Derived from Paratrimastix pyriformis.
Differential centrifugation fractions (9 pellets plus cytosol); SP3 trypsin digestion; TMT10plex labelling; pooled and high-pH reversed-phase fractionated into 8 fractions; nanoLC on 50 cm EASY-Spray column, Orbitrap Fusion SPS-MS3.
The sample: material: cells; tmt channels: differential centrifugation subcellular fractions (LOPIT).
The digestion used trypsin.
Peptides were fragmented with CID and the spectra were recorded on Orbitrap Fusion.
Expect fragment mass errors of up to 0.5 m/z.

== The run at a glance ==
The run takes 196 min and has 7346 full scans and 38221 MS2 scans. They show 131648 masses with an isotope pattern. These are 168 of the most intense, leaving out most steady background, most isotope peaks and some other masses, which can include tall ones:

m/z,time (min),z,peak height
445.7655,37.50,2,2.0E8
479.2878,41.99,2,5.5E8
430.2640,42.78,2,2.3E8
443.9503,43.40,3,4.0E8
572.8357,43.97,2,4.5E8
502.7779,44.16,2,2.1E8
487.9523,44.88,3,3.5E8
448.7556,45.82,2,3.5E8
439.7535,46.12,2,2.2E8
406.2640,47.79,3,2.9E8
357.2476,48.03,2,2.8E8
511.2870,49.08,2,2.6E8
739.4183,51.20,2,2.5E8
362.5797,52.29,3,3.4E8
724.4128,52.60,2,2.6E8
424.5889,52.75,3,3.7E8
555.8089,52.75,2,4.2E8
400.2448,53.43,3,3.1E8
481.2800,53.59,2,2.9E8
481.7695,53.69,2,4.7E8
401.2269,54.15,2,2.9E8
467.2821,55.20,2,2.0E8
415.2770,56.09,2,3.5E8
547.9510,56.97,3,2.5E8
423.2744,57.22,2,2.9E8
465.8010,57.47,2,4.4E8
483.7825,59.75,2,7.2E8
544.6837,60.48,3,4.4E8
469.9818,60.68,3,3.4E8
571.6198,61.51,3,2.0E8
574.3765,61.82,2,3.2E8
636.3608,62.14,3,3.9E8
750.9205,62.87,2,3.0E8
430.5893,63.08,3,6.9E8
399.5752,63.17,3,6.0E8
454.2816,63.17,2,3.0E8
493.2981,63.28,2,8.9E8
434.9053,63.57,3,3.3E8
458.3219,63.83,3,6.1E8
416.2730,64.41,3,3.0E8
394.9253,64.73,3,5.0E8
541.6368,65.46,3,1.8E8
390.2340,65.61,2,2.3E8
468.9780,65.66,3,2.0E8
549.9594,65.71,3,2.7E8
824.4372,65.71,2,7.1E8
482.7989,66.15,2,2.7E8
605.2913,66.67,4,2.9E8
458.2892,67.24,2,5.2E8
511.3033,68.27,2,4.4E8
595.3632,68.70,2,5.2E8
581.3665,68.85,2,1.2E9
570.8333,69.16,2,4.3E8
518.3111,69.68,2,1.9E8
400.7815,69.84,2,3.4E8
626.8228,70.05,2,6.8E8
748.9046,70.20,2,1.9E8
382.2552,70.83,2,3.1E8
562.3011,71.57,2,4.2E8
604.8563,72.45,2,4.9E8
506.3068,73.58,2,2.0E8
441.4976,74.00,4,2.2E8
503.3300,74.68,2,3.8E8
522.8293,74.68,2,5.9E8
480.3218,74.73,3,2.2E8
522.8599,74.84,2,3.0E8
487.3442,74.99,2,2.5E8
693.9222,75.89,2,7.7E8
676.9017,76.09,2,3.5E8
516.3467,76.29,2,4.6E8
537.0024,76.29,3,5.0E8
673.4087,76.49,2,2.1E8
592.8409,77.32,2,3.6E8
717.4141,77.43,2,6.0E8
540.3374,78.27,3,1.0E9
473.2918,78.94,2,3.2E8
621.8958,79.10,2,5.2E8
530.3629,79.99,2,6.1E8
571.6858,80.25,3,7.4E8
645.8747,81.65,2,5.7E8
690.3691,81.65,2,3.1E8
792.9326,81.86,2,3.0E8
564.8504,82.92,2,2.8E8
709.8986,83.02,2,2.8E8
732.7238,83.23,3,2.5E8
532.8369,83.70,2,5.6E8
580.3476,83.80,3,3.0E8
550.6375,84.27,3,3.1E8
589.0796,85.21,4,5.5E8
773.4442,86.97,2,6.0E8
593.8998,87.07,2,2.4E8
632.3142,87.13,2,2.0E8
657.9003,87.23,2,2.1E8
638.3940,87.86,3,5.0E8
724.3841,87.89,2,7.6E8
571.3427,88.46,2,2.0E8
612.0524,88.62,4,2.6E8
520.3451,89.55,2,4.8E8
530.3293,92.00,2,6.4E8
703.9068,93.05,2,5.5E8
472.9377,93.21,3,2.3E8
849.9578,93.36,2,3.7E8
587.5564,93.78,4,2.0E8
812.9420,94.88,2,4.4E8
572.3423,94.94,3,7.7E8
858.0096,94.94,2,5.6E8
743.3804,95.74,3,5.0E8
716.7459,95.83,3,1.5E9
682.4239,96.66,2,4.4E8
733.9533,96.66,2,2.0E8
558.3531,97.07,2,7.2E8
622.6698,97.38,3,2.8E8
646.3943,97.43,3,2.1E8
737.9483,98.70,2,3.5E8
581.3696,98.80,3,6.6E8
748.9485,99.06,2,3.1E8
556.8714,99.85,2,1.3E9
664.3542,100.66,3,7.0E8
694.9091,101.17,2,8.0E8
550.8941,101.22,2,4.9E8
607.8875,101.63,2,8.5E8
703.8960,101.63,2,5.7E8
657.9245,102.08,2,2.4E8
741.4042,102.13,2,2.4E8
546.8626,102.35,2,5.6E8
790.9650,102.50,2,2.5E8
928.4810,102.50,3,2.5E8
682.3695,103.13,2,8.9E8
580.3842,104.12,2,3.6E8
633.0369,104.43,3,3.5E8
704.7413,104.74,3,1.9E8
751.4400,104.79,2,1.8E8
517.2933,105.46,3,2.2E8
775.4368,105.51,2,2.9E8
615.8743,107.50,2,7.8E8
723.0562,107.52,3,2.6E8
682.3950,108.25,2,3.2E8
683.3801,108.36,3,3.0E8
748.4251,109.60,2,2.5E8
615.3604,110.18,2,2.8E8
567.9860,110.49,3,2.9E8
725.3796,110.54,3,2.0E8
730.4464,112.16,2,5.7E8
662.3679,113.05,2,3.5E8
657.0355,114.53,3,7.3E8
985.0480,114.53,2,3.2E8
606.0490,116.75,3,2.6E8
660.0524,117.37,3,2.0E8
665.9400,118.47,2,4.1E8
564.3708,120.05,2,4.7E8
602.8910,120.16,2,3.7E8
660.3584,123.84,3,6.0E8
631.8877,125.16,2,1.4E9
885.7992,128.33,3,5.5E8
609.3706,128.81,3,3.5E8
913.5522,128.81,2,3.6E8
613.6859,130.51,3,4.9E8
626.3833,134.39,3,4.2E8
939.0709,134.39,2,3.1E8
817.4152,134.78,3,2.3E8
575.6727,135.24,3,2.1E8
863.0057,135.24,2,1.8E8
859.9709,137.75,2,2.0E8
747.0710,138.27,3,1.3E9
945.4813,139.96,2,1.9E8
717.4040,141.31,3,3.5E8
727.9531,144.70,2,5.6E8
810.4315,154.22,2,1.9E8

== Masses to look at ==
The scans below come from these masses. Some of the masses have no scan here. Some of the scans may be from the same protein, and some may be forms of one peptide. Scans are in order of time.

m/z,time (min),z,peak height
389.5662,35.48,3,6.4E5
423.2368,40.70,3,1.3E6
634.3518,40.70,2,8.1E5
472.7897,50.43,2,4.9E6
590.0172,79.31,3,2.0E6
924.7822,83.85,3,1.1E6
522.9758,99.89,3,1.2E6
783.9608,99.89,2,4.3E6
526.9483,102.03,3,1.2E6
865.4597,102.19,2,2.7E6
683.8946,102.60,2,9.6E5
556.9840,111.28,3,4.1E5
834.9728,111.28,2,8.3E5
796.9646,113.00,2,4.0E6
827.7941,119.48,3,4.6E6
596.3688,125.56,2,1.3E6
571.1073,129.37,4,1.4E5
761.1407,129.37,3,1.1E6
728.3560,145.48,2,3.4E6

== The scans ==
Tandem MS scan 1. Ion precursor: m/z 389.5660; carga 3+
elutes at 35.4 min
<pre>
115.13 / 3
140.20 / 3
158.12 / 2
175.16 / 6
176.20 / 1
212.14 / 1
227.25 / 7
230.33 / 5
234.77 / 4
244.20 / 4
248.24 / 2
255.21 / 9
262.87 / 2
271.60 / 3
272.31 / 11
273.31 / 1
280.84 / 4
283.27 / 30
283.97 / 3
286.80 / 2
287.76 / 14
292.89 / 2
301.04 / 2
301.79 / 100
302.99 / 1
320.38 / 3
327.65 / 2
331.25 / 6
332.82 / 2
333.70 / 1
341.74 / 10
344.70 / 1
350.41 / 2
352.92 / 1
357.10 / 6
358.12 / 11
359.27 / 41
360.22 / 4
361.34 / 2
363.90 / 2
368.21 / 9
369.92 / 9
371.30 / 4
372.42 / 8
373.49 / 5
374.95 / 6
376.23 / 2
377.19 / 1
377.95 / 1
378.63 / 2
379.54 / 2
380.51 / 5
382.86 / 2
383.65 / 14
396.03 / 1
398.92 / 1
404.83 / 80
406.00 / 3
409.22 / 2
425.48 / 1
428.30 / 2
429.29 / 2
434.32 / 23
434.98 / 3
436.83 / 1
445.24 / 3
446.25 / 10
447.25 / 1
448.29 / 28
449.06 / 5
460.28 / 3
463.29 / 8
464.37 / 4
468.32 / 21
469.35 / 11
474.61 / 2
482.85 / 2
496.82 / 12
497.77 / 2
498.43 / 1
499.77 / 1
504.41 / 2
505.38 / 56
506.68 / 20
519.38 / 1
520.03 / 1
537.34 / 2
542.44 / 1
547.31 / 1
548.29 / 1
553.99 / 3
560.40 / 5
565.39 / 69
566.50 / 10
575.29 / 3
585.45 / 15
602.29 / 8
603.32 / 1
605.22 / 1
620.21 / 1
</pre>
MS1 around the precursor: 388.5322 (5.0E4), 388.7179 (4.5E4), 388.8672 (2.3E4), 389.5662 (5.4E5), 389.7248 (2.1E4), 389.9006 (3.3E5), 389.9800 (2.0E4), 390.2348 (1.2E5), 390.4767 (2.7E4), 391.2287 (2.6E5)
ID: [TMT6plex]-ESRPPVPR, 0.95
Source protein: Uncharacterized protein (PAPYR_3203, A0ABQ8UN09)
Fragment matches:
175.16  y1 +R
272.31  y2 +P
371.30  y3 +V
468.32  y4 +P
234.77  y4^2
565.39  y5 +P
283.27  y5^2
404.83  y7^2 +SR
359.27  b1 +[TMT6plex]-E
446.25  b2 +S
602.29  b3 +R
301.79  b3^2
448.29  b6^2 +PPV
496.82  b7^2 +P
158.12  y1-17
255.21  y2-17
428.30  b2-18
585.45  b3-17
331.25  a1
383.65  precursor-18^3
360.22  b1 iso1
447.25  b2 iso1
566.50  y5 iso1
603.32  b3 iso1

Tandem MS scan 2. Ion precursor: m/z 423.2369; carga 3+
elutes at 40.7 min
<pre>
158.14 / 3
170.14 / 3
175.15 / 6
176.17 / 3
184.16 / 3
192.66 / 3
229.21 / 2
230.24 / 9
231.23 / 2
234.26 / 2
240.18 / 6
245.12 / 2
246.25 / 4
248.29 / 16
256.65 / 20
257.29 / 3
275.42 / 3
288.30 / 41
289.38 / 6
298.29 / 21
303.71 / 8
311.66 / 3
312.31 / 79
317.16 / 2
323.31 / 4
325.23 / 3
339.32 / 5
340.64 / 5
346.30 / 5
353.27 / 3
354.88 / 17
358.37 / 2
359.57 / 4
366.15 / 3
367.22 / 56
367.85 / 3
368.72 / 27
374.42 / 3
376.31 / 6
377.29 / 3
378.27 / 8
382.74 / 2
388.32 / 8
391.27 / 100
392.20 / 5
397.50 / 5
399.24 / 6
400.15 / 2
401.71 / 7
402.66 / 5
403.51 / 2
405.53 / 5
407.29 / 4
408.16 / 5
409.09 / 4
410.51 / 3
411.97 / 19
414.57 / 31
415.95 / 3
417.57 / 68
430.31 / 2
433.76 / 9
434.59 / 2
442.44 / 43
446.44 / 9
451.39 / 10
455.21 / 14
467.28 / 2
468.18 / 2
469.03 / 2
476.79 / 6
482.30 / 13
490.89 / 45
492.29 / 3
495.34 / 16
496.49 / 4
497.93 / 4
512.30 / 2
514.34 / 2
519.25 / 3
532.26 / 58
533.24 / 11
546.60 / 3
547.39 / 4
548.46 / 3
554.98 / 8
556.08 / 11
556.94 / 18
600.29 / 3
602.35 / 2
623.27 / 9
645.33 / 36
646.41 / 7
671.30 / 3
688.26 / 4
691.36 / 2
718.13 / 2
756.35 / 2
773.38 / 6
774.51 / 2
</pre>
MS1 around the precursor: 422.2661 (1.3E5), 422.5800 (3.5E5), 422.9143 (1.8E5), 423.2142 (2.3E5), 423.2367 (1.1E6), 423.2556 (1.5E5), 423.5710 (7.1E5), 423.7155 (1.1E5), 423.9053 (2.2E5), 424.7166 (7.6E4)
ID: [TMT6plex]-HQQIDELR, 0.99
Source protein: Uncharacterized protein (PAPYR_3203, A0ABQ8UN09)
Fragment matches:
175.15  y1 +R
288.30  y2 +L
532.26  y4 +DE
645.33  y5 +I
773.38  y6 +Q
451.39  y7^2 +Q
367.22  b1 +[TMT6plex]-H
495.34  b2 +Q
248.29  b2^2
623.27  b3 +Q
312.31  b3^2
368.72  b4^2 +I
490.89  b6^2 +DE
496.49  b2 iso1
533.24  y4 iso1
646.41  y5 iso1
774.51  y6 iso1

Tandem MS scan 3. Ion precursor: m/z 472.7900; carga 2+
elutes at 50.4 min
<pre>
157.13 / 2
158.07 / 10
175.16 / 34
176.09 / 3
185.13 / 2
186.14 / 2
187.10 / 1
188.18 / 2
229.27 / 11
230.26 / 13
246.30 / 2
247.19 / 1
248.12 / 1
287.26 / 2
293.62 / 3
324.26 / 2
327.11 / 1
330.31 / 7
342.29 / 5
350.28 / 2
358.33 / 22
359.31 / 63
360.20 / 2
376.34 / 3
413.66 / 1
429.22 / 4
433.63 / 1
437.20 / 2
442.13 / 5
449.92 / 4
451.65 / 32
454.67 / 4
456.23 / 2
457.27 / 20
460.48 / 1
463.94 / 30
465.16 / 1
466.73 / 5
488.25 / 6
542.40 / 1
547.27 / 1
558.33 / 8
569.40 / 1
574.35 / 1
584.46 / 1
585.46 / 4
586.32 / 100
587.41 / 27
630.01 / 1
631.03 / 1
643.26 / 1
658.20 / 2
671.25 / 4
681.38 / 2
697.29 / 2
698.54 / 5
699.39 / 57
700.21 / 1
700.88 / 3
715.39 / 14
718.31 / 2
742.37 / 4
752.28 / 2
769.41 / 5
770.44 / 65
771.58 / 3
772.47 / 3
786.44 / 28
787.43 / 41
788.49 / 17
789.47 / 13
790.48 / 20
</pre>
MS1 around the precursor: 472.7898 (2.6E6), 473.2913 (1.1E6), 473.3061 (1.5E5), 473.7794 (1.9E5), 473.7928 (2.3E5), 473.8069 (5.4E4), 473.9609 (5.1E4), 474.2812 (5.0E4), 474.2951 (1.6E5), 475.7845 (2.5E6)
ID: [TMT6plex]-GAVEIAR, 0.99
Source protein: Dead deah box helicase (PAPYR_3135, A0ABQ8UQE9)
Fragment matches:
175.16  y1 +R
359.31  y3 +IA
488.25  y4 +E
358.33  b2 +[TMT6plex]-GA
457.27  b3 +V
586.32  b4 +E
699.39  b5 +I
770.44  b6 +A
157.13  y1-18
158.07  y1-17
342.29  y3-17
330.31  a2
429.22  a3
558.33  a4
463.94  precursor-18^2
360.20  y3 iso1
700.21  b5 iso1
771.58  b6 iso1

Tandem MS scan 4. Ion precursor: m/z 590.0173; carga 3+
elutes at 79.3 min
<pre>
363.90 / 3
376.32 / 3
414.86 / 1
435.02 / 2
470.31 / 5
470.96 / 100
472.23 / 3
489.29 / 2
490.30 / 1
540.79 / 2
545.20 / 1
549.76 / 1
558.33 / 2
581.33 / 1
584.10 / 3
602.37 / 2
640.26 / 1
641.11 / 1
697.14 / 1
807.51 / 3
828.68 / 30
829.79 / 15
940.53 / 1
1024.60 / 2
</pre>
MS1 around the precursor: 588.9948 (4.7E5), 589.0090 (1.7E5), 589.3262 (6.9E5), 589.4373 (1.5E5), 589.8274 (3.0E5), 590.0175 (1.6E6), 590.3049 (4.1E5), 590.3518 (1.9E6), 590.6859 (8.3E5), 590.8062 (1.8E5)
ID: [TMT6plex]-RNPEVDPELLK[TMT6plex], 0.99
Source protein: Dead deah box helicase (PAPYR_3135, A0ABQ8UQE9)
Fragment matches:
376.32  y1 +K[TMT6plex]
602.37  y3 +LL
828.68  y5 +PE
363.90  b4^2
940.53  b6 +VD
470.96  b6^2
807.51  b5-18
829.79  y5 iso1

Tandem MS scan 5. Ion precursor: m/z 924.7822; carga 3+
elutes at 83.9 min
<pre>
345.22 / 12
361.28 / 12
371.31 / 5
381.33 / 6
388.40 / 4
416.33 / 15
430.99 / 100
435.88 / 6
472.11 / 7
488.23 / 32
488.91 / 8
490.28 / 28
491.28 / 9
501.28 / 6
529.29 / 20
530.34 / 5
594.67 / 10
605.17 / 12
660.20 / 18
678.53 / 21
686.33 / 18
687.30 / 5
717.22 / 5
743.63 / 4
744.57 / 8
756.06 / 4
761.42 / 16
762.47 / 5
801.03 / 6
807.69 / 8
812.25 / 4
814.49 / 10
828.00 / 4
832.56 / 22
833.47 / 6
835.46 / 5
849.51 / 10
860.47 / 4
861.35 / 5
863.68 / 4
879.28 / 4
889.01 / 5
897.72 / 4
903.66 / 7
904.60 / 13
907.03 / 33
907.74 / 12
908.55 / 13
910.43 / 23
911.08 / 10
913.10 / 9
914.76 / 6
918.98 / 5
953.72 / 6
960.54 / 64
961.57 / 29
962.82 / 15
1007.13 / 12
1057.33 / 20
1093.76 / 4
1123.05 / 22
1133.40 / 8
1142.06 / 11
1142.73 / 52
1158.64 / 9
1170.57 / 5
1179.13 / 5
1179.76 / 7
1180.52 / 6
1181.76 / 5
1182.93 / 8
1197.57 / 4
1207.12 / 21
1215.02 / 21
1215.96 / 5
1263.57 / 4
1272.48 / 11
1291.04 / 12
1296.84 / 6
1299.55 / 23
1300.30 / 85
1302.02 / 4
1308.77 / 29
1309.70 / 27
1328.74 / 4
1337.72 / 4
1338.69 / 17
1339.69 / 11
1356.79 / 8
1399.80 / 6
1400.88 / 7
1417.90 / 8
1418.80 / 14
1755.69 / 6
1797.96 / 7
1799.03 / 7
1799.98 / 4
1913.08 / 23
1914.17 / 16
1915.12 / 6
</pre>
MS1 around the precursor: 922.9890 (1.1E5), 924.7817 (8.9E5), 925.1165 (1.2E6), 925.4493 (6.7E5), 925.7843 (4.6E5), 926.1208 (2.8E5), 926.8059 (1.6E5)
ID: [TMT6plex]-DALMTAQPTSTAPAPDDVRDEADR, 0.99
Source protein: Histone deacetylase 6 (PAPYR_5615, A0ABQ8UL33)
Fragment matches:
361.28  y3 +ADR
490.28  y4 +E
860.47  y7 +VRD
430.99  y7^2
488.23  y8^2 +D
678.53  y12^2
907.03  y17^2
1057.33  y20^2 +TAQ
1179.13  y22^2 +LM
1215.02  y23^2 +A
345.22  b1 +[TMT6plex]-D
416.33  b2 +A
529.29  b3 +L
660.20  b4 +M
832.56  b6 +TA
960.54  b7 +Q
1158.64  b9 +PT
1417.90  b12 +STA
1797.96  b16
1913.08  b17 +D
1142.06  b20^2 +VRD
1299.55  b23^2 +EAD
1338.69  y12-17
849.51  y16-18^2
814.49  b6-18
1328.74  b11-18
1399.80  b12-18
388.40  a2
501.28  a3
605.17  y5 or y17^3
761.42  y6 or b5
918.98  precursor-18^3
491.28  y4 iso1
530.34  b3 iso1
833.47  b6 iso1
961.57  b7 iso1
1339.69  y12-17 iso1
1799.03  b16 iso1
1914.17  b17 iso1

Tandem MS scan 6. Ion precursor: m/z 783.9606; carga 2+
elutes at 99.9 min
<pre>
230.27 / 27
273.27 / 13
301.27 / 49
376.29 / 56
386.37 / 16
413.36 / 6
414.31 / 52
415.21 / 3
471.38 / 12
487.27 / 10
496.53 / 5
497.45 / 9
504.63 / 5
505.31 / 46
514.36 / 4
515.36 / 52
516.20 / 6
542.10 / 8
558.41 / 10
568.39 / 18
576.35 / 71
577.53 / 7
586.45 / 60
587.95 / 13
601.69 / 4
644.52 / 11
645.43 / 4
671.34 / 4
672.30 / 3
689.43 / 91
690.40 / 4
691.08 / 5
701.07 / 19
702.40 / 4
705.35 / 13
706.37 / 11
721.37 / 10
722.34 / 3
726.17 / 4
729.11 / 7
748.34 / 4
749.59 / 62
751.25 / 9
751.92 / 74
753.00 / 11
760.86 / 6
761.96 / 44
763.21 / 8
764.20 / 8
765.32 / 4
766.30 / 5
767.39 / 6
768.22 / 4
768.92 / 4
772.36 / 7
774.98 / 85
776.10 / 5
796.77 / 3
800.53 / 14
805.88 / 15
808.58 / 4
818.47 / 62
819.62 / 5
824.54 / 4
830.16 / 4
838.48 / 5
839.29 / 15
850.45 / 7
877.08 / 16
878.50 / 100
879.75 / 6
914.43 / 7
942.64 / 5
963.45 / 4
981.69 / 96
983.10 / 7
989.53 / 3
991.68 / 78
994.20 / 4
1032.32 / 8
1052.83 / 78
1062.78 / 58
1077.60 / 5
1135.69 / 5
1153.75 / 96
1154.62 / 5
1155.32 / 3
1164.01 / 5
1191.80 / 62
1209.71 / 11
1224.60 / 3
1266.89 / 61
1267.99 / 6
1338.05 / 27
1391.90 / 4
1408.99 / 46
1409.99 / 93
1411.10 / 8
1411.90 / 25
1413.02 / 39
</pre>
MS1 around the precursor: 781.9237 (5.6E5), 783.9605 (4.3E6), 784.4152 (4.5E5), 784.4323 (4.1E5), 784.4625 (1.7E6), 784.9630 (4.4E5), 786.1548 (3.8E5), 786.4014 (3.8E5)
ID: [TMT6plex]-ALTAYELAEK[TMT6plex], 0.99
Source protein: Uncharacterized protein (PAPYR_3203, A0ABQ8UN09)
Fragment matches:
376.29  y1 +K[TMT6plex]
505.31  y2 +E
576.35  y3 +A
689.43  y4 +L
818.47  y5 +E
981.69  y6 +Y
1052.83  y7 +A
1153.75  y8 +T
1266.89  y9 +L
301.27  b1 +[TMT6plex]-A
414.31  b2 +L
515.36  b3 +T
586.45  b4 +A
749.59  b5 +Y
878.50  b6 +E
991.68  b7 +L
1062.78  b8 +A
1191.80  b9 +E
800.53  y5-18
1135.69  y8-18
497.45  b3-18
568.39  b4-18
273.27  a1
386.37  a2
487.27  a3 or y2-18
558.41  a4 or y3-18
774.98  precursor-18^2
415.21  b2 iso1
516.20  b3 iso1
690.40  y4 iso1
819.62  y5 iso1
1154.62  y8 iso1
1267.99  y9 iso1

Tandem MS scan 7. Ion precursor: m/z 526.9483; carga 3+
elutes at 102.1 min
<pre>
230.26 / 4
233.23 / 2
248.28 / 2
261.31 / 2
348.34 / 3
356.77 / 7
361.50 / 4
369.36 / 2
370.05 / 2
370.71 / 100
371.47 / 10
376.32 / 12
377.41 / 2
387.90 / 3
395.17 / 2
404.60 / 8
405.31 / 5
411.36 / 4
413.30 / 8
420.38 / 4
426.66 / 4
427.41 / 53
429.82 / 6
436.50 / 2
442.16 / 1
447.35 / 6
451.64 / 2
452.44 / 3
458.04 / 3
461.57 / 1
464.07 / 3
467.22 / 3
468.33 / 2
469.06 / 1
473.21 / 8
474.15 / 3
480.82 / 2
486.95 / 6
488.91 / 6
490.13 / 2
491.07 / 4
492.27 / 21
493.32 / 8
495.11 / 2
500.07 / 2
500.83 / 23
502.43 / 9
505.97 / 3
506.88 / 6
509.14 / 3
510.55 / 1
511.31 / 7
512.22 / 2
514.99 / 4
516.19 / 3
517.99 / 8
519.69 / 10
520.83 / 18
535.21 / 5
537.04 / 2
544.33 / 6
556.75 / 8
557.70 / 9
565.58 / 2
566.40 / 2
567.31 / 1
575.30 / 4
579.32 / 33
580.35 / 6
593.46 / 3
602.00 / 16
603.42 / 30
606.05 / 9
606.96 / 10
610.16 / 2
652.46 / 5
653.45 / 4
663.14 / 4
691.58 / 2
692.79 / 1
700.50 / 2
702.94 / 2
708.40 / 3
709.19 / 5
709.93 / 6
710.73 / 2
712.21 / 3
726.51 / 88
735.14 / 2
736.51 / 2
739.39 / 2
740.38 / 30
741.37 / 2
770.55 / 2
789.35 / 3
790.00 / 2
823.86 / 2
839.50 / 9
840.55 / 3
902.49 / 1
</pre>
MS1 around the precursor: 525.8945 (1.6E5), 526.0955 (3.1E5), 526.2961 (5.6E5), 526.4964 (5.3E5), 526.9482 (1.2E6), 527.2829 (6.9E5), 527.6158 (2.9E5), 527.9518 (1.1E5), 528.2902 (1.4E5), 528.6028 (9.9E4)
ID: [TMT6plex]-MLEHIFSPYGR, 0.99
Source protein: RNA-binding protein (PAPYR_9754, A0ABQ8U7G9)
Fragment matches:
395.17  y3 +YGR
492.27  y4 +P
579.32  y5 +S
726.51  y6 +F
839.50  y7 +I
603.42  b3 +[TMT6plex]-MLE
740.38  b4 +H
370.71  b4^2
427.41  b5^2 +I
500.83  b6^2 +F
702.94  b10^2
493.32  y4 iso1
580.35  y5 iso1
741.37  b4 iso1
840.55  y7 iso1

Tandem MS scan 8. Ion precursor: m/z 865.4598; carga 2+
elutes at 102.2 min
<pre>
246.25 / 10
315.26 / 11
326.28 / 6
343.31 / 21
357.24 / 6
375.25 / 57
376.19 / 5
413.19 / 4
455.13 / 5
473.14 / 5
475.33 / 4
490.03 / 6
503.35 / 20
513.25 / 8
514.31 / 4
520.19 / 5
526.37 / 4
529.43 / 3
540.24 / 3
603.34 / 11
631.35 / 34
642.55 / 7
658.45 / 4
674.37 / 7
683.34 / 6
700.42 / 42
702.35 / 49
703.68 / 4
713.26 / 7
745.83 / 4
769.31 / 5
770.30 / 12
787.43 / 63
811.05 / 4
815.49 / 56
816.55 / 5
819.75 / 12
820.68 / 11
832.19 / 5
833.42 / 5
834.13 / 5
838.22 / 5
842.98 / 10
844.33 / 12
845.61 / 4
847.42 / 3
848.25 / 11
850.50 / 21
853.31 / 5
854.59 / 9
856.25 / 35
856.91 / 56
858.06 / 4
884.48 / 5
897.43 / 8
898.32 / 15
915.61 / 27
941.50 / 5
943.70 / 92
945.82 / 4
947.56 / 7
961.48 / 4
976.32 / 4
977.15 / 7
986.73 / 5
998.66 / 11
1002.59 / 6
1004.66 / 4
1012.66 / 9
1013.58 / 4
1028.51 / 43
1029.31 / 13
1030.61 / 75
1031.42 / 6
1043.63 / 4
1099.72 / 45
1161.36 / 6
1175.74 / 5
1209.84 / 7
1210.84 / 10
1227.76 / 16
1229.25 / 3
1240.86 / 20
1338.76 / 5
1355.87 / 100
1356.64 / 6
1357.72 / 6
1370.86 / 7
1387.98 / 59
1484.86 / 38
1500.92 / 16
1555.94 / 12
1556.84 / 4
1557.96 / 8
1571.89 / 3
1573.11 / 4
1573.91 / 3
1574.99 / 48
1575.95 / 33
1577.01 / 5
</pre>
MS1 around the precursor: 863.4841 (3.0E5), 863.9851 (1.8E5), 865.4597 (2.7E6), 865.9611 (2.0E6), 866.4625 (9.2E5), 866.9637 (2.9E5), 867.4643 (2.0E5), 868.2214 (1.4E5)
ID: [TMT6plex]-LC[Carbamidomethyl]QALQSPLDEAR, 0.99
Source protein: Dead deah box helicase (PAPYR_3135, A0ABQ8UQE9)
Fragment matches:
246.25  y2 +AR
375.25  y3 +E
700.42  y6 +PLD
787.43  y7 +S
915.61  y8 +Q
1028.51  y9 +L
1099.72  y10 +A
1227.76  y11 +Q
1387.98  y12 +C[Carbamidomethyl]
343.31  b1 +[TMT6plex]-L
503.35  b2 +C[Carbamidomethyl]
631.35  b3 +Q
702.35  b4 +A
815.49  b5 +L
943.70  b6 +Q
1030.61  b7 +S
1240.86  b9 +PL
1355.87  b10 +D
1484.86  b11 +E
1555.94  b12 +A
357.24  y3-18
683.34  y6-17
770.30  y7-17
897.43  y8-18
1012.66  b7-18
1338.76  b10-17
315.26  a1
475.33  a2
674.37  a4
1002.59  a7
603.34  y5 or a3
856.91  precursor-18^2
376.19  y3 iso1
816.55  b5 iso1
1031.42  b7 iso1
1556.84  b12 iso1

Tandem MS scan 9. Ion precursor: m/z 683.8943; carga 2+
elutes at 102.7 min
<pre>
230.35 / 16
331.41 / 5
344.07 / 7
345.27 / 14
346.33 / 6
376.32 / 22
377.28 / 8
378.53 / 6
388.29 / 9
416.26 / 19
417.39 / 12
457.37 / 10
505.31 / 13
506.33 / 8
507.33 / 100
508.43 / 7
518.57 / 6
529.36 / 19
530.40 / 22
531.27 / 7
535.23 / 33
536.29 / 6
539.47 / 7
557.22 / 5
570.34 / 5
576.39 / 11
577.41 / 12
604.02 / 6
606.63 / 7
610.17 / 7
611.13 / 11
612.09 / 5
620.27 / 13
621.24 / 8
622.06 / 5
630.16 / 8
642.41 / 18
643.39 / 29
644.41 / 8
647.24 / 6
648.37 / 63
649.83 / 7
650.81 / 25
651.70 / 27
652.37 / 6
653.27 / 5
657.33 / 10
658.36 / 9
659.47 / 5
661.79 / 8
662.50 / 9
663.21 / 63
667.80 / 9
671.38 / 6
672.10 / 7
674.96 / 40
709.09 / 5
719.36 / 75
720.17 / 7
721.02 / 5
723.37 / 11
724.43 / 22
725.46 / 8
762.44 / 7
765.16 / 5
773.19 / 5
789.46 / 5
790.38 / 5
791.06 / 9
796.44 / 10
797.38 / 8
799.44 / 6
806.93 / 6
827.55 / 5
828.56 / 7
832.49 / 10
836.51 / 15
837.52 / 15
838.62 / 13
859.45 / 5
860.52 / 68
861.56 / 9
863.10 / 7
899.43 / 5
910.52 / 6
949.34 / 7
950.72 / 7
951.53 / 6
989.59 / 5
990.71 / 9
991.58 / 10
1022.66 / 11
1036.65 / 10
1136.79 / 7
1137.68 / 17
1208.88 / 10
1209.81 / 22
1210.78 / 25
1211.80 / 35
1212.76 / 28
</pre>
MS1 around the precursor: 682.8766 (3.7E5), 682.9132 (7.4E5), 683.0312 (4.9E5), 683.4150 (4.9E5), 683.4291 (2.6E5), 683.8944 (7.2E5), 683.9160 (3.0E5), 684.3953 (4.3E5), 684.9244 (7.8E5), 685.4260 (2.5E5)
ID: [TMT6plex]-TGFIPDMK[TMT6plex], 0.99
Source protein: Histone deacetylase 6 (PAPYR_5615, A0ABQ8UL33)
Fragment matches:
376.32  y1 +K[TMT6plex]
719.36  y4 +PDM
832.49  y5 +I
1036.65  y7 +GF
388.29  b2 +[TMT6plex]-TG
535.23  b3 +F
648.37  b4 +I
860.52  b6 +PD
991.58  b7 +M
507.33  y2 or a3
674.96  precursor-18^2
377.28  y1 iso1
536.29  b3 iso1
720.17  y4 iso1
861.56  b6 iso1

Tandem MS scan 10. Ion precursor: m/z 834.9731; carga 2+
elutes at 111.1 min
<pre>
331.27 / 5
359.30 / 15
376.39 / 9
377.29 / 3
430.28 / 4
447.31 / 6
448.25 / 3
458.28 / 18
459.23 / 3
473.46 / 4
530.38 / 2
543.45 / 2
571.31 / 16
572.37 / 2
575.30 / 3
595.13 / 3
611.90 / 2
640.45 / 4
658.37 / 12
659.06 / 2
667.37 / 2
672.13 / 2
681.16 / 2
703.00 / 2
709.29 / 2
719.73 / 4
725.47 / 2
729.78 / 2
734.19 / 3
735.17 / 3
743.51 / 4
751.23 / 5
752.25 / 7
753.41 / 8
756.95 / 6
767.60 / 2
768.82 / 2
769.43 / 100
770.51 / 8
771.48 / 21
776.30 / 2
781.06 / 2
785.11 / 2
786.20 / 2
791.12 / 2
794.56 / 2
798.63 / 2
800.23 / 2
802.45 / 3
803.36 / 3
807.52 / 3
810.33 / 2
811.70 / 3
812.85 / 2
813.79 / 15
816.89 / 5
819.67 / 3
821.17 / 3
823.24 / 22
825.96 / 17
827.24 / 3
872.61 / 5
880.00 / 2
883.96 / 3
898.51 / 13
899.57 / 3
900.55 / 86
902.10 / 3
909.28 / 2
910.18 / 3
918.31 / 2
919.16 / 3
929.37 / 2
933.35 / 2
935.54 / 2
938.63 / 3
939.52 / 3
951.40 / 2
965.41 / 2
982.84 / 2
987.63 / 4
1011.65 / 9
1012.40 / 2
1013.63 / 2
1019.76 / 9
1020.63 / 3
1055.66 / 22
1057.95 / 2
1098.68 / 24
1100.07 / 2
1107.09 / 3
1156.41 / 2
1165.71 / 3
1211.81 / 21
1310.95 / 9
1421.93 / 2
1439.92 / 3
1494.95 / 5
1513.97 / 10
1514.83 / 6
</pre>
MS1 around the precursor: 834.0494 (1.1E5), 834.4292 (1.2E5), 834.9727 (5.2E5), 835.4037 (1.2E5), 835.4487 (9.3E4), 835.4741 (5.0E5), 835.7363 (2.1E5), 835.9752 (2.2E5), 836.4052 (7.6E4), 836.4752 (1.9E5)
ID: [TMT6plex]-EVLSLEPPASLER, 0.99
Source protein: Dead deah box helicase (PAPYR_3135, A0ABQ8UQE9)
Fragment matches:
575.30  y5
769.43  y7 +PP
898.51  y8 +E
1011.65  y9 +L
1098.68  y10 +S
1211.81  y11 +L
1310.95  y12 +V
359.30  b1 +[TMT6plex]-E
458.28  b2 +V
571.31  b3 +L
658.37  b4 +S
771.48  b5 +L
900.55  b6 +E
1165.71  b9 +PPA
1494.95  b12 +SLE
376.39  y7-18^2
640.45  b4-18
753.41  b5-18
331.27  a1
430.28  a2
543.45  a3
743.51  a5
872.61  a6
825.96  precursor-18^2
459.23  b2 iso1
572.37  b3 iso1
770.51  y7 iso1
899.57  y8 iso1

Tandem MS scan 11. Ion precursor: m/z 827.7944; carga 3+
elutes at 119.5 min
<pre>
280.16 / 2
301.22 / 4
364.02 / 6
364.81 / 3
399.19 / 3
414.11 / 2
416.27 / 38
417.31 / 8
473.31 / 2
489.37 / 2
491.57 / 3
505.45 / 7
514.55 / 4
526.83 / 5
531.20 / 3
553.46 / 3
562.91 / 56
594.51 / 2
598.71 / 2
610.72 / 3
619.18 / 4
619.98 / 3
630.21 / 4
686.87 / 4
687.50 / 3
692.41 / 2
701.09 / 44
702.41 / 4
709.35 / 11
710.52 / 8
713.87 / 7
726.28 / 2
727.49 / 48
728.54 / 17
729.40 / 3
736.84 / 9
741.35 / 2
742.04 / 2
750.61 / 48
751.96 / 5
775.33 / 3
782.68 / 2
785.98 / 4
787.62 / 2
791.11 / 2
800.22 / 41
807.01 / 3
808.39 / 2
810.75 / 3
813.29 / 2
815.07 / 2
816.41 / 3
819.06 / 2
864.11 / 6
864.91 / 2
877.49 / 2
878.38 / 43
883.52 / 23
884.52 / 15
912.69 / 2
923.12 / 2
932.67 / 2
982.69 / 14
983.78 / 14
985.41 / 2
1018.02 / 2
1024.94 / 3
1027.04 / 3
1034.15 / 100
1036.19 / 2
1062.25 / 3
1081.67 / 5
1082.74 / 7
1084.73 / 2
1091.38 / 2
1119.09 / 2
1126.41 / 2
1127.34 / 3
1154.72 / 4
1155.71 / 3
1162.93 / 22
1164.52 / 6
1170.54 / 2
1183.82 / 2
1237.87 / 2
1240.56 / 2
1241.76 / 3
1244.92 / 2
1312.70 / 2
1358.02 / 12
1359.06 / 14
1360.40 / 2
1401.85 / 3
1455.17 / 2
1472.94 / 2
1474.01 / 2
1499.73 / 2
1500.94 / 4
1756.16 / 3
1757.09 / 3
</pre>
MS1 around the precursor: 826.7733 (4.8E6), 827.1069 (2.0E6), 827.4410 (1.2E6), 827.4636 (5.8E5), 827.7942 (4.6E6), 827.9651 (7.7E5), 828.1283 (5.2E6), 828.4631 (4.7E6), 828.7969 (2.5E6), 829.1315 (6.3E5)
ID: [TMT6plex]-ADGPRPGEDLYVVGVPVTALAR, 0.99
Source protein: Uncharacterized protein (PAPYR_8241, A0ABQ8UB27)
Fragment matches:
727.49  y7
883.52  y9 +GV
982.69  y10 +V
1081.67  y11 +V
1358.02  y13 +LY
1472.94  y14 +D
736.84  y14^2
301.22  b1 +[TMT6plex]-A
416.27  b2 +D
473.31  b3 +G
505.45  b8^2
562.91  b9^2 +D
701.09  b11^2 +LY
750.61  b12^2 +V
800.22  b13^2 +V
1062.25  b19^2
709.35  b5-17 or y7-18
878.38  y17^2 or b15^2
417.31  b2 iso1
728.54  y7 iso1
884.52  y9 iso1

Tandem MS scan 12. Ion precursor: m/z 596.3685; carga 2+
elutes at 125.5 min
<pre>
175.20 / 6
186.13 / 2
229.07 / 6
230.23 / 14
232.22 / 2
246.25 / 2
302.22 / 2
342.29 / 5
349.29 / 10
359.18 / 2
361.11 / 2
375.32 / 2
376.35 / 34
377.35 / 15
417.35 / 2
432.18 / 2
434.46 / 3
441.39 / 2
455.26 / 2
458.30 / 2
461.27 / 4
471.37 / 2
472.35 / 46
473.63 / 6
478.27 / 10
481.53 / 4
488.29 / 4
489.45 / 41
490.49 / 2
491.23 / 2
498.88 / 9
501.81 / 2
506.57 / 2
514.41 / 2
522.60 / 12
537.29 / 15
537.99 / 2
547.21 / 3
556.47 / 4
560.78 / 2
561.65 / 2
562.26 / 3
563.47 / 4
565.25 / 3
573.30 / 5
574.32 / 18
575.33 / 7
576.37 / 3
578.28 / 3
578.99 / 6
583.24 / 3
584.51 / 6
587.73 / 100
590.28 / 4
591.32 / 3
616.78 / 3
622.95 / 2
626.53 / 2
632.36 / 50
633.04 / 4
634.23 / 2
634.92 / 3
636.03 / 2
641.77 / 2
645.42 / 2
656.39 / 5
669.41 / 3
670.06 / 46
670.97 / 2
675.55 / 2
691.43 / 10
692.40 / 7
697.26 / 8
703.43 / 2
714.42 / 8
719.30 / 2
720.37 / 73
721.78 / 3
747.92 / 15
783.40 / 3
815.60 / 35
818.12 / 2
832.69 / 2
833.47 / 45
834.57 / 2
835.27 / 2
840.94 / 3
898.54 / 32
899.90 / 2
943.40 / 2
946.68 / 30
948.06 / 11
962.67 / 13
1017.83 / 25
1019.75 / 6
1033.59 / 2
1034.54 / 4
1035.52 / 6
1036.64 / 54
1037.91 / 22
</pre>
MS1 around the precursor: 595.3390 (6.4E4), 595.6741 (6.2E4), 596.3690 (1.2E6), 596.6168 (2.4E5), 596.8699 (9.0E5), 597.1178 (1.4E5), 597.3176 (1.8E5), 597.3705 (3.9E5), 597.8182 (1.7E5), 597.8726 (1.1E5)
ID: [TMT6plex]-FTLELLAR, 0.98
Source protein: Dead deah box helicase (PAPYR_3135, A0ABQ8UQE9)
Fragment matches:
175.20  y1 +R
246.25  y2 +A
359.18  y3 +L
472.35  y4 +L
714.42  y6 +LE
815.60  y7 +T
478.27  b2 +[TMT6plex]-FT
720.37  b4 +LE
833.47  b5 +L
946.68  b6 +L
1017.83  b7 +A
342.29  y3-17
349.29  a1
563.47  a3
587.73  precursor-18^2
834.57  b5 iso1

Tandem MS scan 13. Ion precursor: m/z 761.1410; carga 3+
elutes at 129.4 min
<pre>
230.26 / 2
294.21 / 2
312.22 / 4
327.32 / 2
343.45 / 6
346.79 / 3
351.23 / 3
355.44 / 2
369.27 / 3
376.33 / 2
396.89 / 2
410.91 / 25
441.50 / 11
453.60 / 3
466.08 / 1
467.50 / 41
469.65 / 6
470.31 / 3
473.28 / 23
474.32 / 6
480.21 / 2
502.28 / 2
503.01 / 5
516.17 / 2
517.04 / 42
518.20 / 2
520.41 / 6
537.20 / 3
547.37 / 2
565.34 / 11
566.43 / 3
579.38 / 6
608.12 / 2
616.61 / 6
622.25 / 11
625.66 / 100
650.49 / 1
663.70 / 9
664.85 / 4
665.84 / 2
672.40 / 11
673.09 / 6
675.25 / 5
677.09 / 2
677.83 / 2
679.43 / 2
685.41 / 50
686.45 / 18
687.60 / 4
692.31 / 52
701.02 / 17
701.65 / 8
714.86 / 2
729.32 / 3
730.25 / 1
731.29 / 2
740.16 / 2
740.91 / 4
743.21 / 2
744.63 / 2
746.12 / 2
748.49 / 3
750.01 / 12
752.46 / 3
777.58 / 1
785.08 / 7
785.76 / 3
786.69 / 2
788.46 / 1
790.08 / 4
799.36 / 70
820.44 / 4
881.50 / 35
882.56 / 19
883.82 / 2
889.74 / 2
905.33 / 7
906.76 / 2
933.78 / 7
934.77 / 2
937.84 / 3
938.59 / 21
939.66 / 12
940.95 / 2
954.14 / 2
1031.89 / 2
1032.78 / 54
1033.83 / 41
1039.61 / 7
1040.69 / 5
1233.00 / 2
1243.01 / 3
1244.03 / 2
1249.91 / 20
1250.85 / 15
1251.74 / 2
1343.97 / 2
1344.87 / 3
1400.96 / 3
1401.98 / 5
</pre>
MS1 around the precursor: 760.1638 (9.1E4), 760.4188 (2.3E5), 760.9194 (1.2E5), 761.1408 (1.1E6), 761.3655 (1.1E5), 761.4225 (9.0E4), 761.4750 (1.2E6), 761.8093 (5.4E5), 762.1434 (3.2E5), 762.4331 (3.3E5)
ID: [TMT6plex]-HLVLQLVPLTGPVPDPK[TMT6plex], 0.99
Source protein: Dead deah box helicase (PAPYR_3135, A0ABQ8UQE9)
Fragment matches:
376.33  y1 +K[TMT6plex]
473.28  y2 +P
685.41  y4 +PD
881.50  y6 +PV
441.50  y6^2
938.59  y7 +G
1039.61  y8 +T
520.41  y8^2
1249.91  y10 +PL
625.66  y10^2
480.21  b2 +[TMT6plex]-HL
579.38  b3 +V
820.44  b5 +LQ
410.91  b5^2
933.78  b6 +L
467.50  b6^2
1032.78  b7 +V
517.04  b7^2
565.34  b8^2 +P
1243.01  b9 +L
622.25  b9^2
672.40  b10^2 +T
1400.96  b11 +G
701.02  b11^2
799.36  b13^2 +PV
663.70  b10-18^2
692.31  b4 or b11-18^2
474.32  y2 iso1
686.45  y4 iso1
882.56  y6 iso1
934.77  b6 iso1
939.66  y7 iso1
1033.83  b7 iso1
1040.69  y8 iso1
1244.03  b9 iso1
1250.85  y10 iso1

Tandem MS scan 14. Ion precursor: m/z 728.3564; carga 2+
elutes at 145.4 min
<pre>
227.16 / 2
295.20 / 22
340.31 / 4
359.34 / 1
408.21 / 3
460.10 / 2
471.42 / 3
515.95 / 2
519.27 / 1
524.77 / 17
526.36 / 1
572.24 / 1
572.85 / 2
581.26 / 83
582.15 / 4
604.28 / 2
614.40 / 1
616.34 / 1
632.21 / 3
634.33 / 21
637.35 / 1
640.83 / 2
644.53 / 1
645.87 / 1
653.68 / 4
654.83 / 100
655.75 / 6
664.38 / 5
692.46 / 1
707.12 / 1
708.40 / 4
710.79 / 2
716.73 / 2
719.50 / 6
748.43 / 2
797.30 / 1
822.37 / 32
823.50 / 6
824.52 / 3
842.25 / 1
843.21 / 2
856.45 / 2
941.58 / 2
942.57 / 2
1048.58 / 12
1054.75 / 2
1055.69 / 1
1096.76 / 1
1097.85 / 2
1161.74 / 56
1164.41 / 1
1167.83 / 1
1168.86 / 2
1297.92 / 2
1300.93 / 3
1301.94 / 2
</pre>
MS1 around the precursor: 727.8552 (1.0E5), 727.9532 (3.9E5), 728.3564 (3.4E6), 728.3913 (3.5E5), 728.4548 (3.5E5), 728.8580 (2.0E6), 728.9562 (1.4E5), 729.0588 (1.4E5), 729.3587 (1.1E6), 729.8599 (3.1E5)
ID: [TMT6plex]-FMEANPELFE, 0.99
Source protein: Ras-related protein Rab-1A (PAPYR_11699, A0ABQ8U363)
Fragment matches:
295.20  y2 +FE
408.21  y3 +L
634.33  y5 +PE
748.43  y6 +N
708.40  b4
822.37  b5 +N
1048.58  b7 +PE
1161.74  b8 +L
719.50  precursor-18^2
823.50  b5 iso1

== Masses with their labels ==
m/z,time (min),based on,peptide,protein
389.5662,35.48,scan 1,[TMT6plex]-ESRPPVPR,Uncharacterized protein (A0ABQ8UN09)
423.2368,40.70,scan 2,[TMT6plex]-HQQIDELR,Uncharacterized protein (A0ABQ8UN09)
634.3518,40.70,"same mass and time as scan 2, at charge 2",[TMT6plex]-HQQIDELR,Uncharacterized protein (A0ABQ8UN09)
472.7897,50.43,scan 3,[TMT6plex]-GAVEIAR,Dead deah box helicase (A0ABQ8UQE9)
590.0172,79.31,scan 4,[TMT6plex]-RNPEVDPELLK[TMT6plex],Dead deah box helicase (A0ABQ8UQE9)
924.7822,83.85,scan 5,[TMT6plex]-DALMTAQPTSTAPAPDDVRDEADR,Histone deacetylase 6 (A0ABQ8UL33)
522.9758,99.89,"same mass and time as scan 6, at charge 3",[TMT6plex]-ALTAYELAEK[TMT6plex],Uncharacterized protein (A0ABQ8UN09)
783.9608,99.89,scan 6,[TMT6plex]-ALTAYELAEK[TMT6plex],Uncharacterized protein (A0ABQ8UN09)
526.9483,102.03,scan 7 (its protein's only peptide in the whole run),[TMT6plex]-MLEHIFSPYGR,RNA-binding protein (A0ABQ8U7G9) (rests on one peptide)
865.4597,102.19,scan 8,[TMT6plex]-LC[Carbamidomethyl]QALQSPLDEAR,Dead deah box helicase (A0ABQ8UQE9)
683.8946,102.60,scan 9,[TMT6plex]-TGFIPDMK[TMT6plex],Histone deacetylase 6 (A0ABQ8UL33)
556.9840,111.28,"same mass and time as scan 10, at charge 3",[TMT6plex]-EVLSLEPPASLER,Dead deah box helicase (A0ABQ8UQE9)
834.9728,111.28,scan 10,[TMT6plex]-EVLSLEPPASLER,Dead deah box helicase (A0ABQ8UQE9)
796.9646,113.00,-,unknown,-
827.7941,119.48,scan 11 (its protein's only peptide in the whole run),[TMT6plex]-ADGPRPGEDLYVVGVPVTALAR,Uncharacterized protein (A0ABQ8UB27) (rests on one peptide)
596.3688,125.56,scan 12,[TMT6plex]-FTLELLAR,Dead deah box helicase (A0ABQ8UQE9)
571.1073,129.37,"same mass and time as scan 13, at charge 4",[TMT6plex]-HLVLQLVPLTGPVPDPK[TMT6plex],Dead deah box helicase (A0ABQ8UQE9)
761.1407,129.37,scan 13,[TMT6plex]-HLVLQLVPLTGPVPDPK[TMT6plex],Dead deah box helicase (A0ABQ8UQE9)
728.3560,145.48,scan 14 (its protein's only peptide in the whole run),[TMT6plex]-FMEANPELFE,Ras-related protein Rab-1A (A0ABQ8U363) (rests on one peptide)

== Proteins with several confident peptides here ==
- Scans 1, 2 and 6: 3 peptides of Uncharacterized protein (PAPYR_3203, A0ABQ8UN09). These scans cover residues 599-606, 692-699 and 702-711 of its 1014 residues.
- Scans 3, 4, 8, 10, 12 and 13: 6 peptides of Dead deah box helicase (PAPYR_3135, A0ABQ8UQE9). These scans cover residues 1209-1215, 1613-1629, 1678-1690, 2530-2542, 2648-2658 and 2823-2830 of its 3163 residues.
- Scans 5 and 9: 2 peptides of Histone deacetylase 6 (PAPYR_5615, A0ABQ8UL33). These scans cover residues 115-138 and 145-152 of its 420 residues.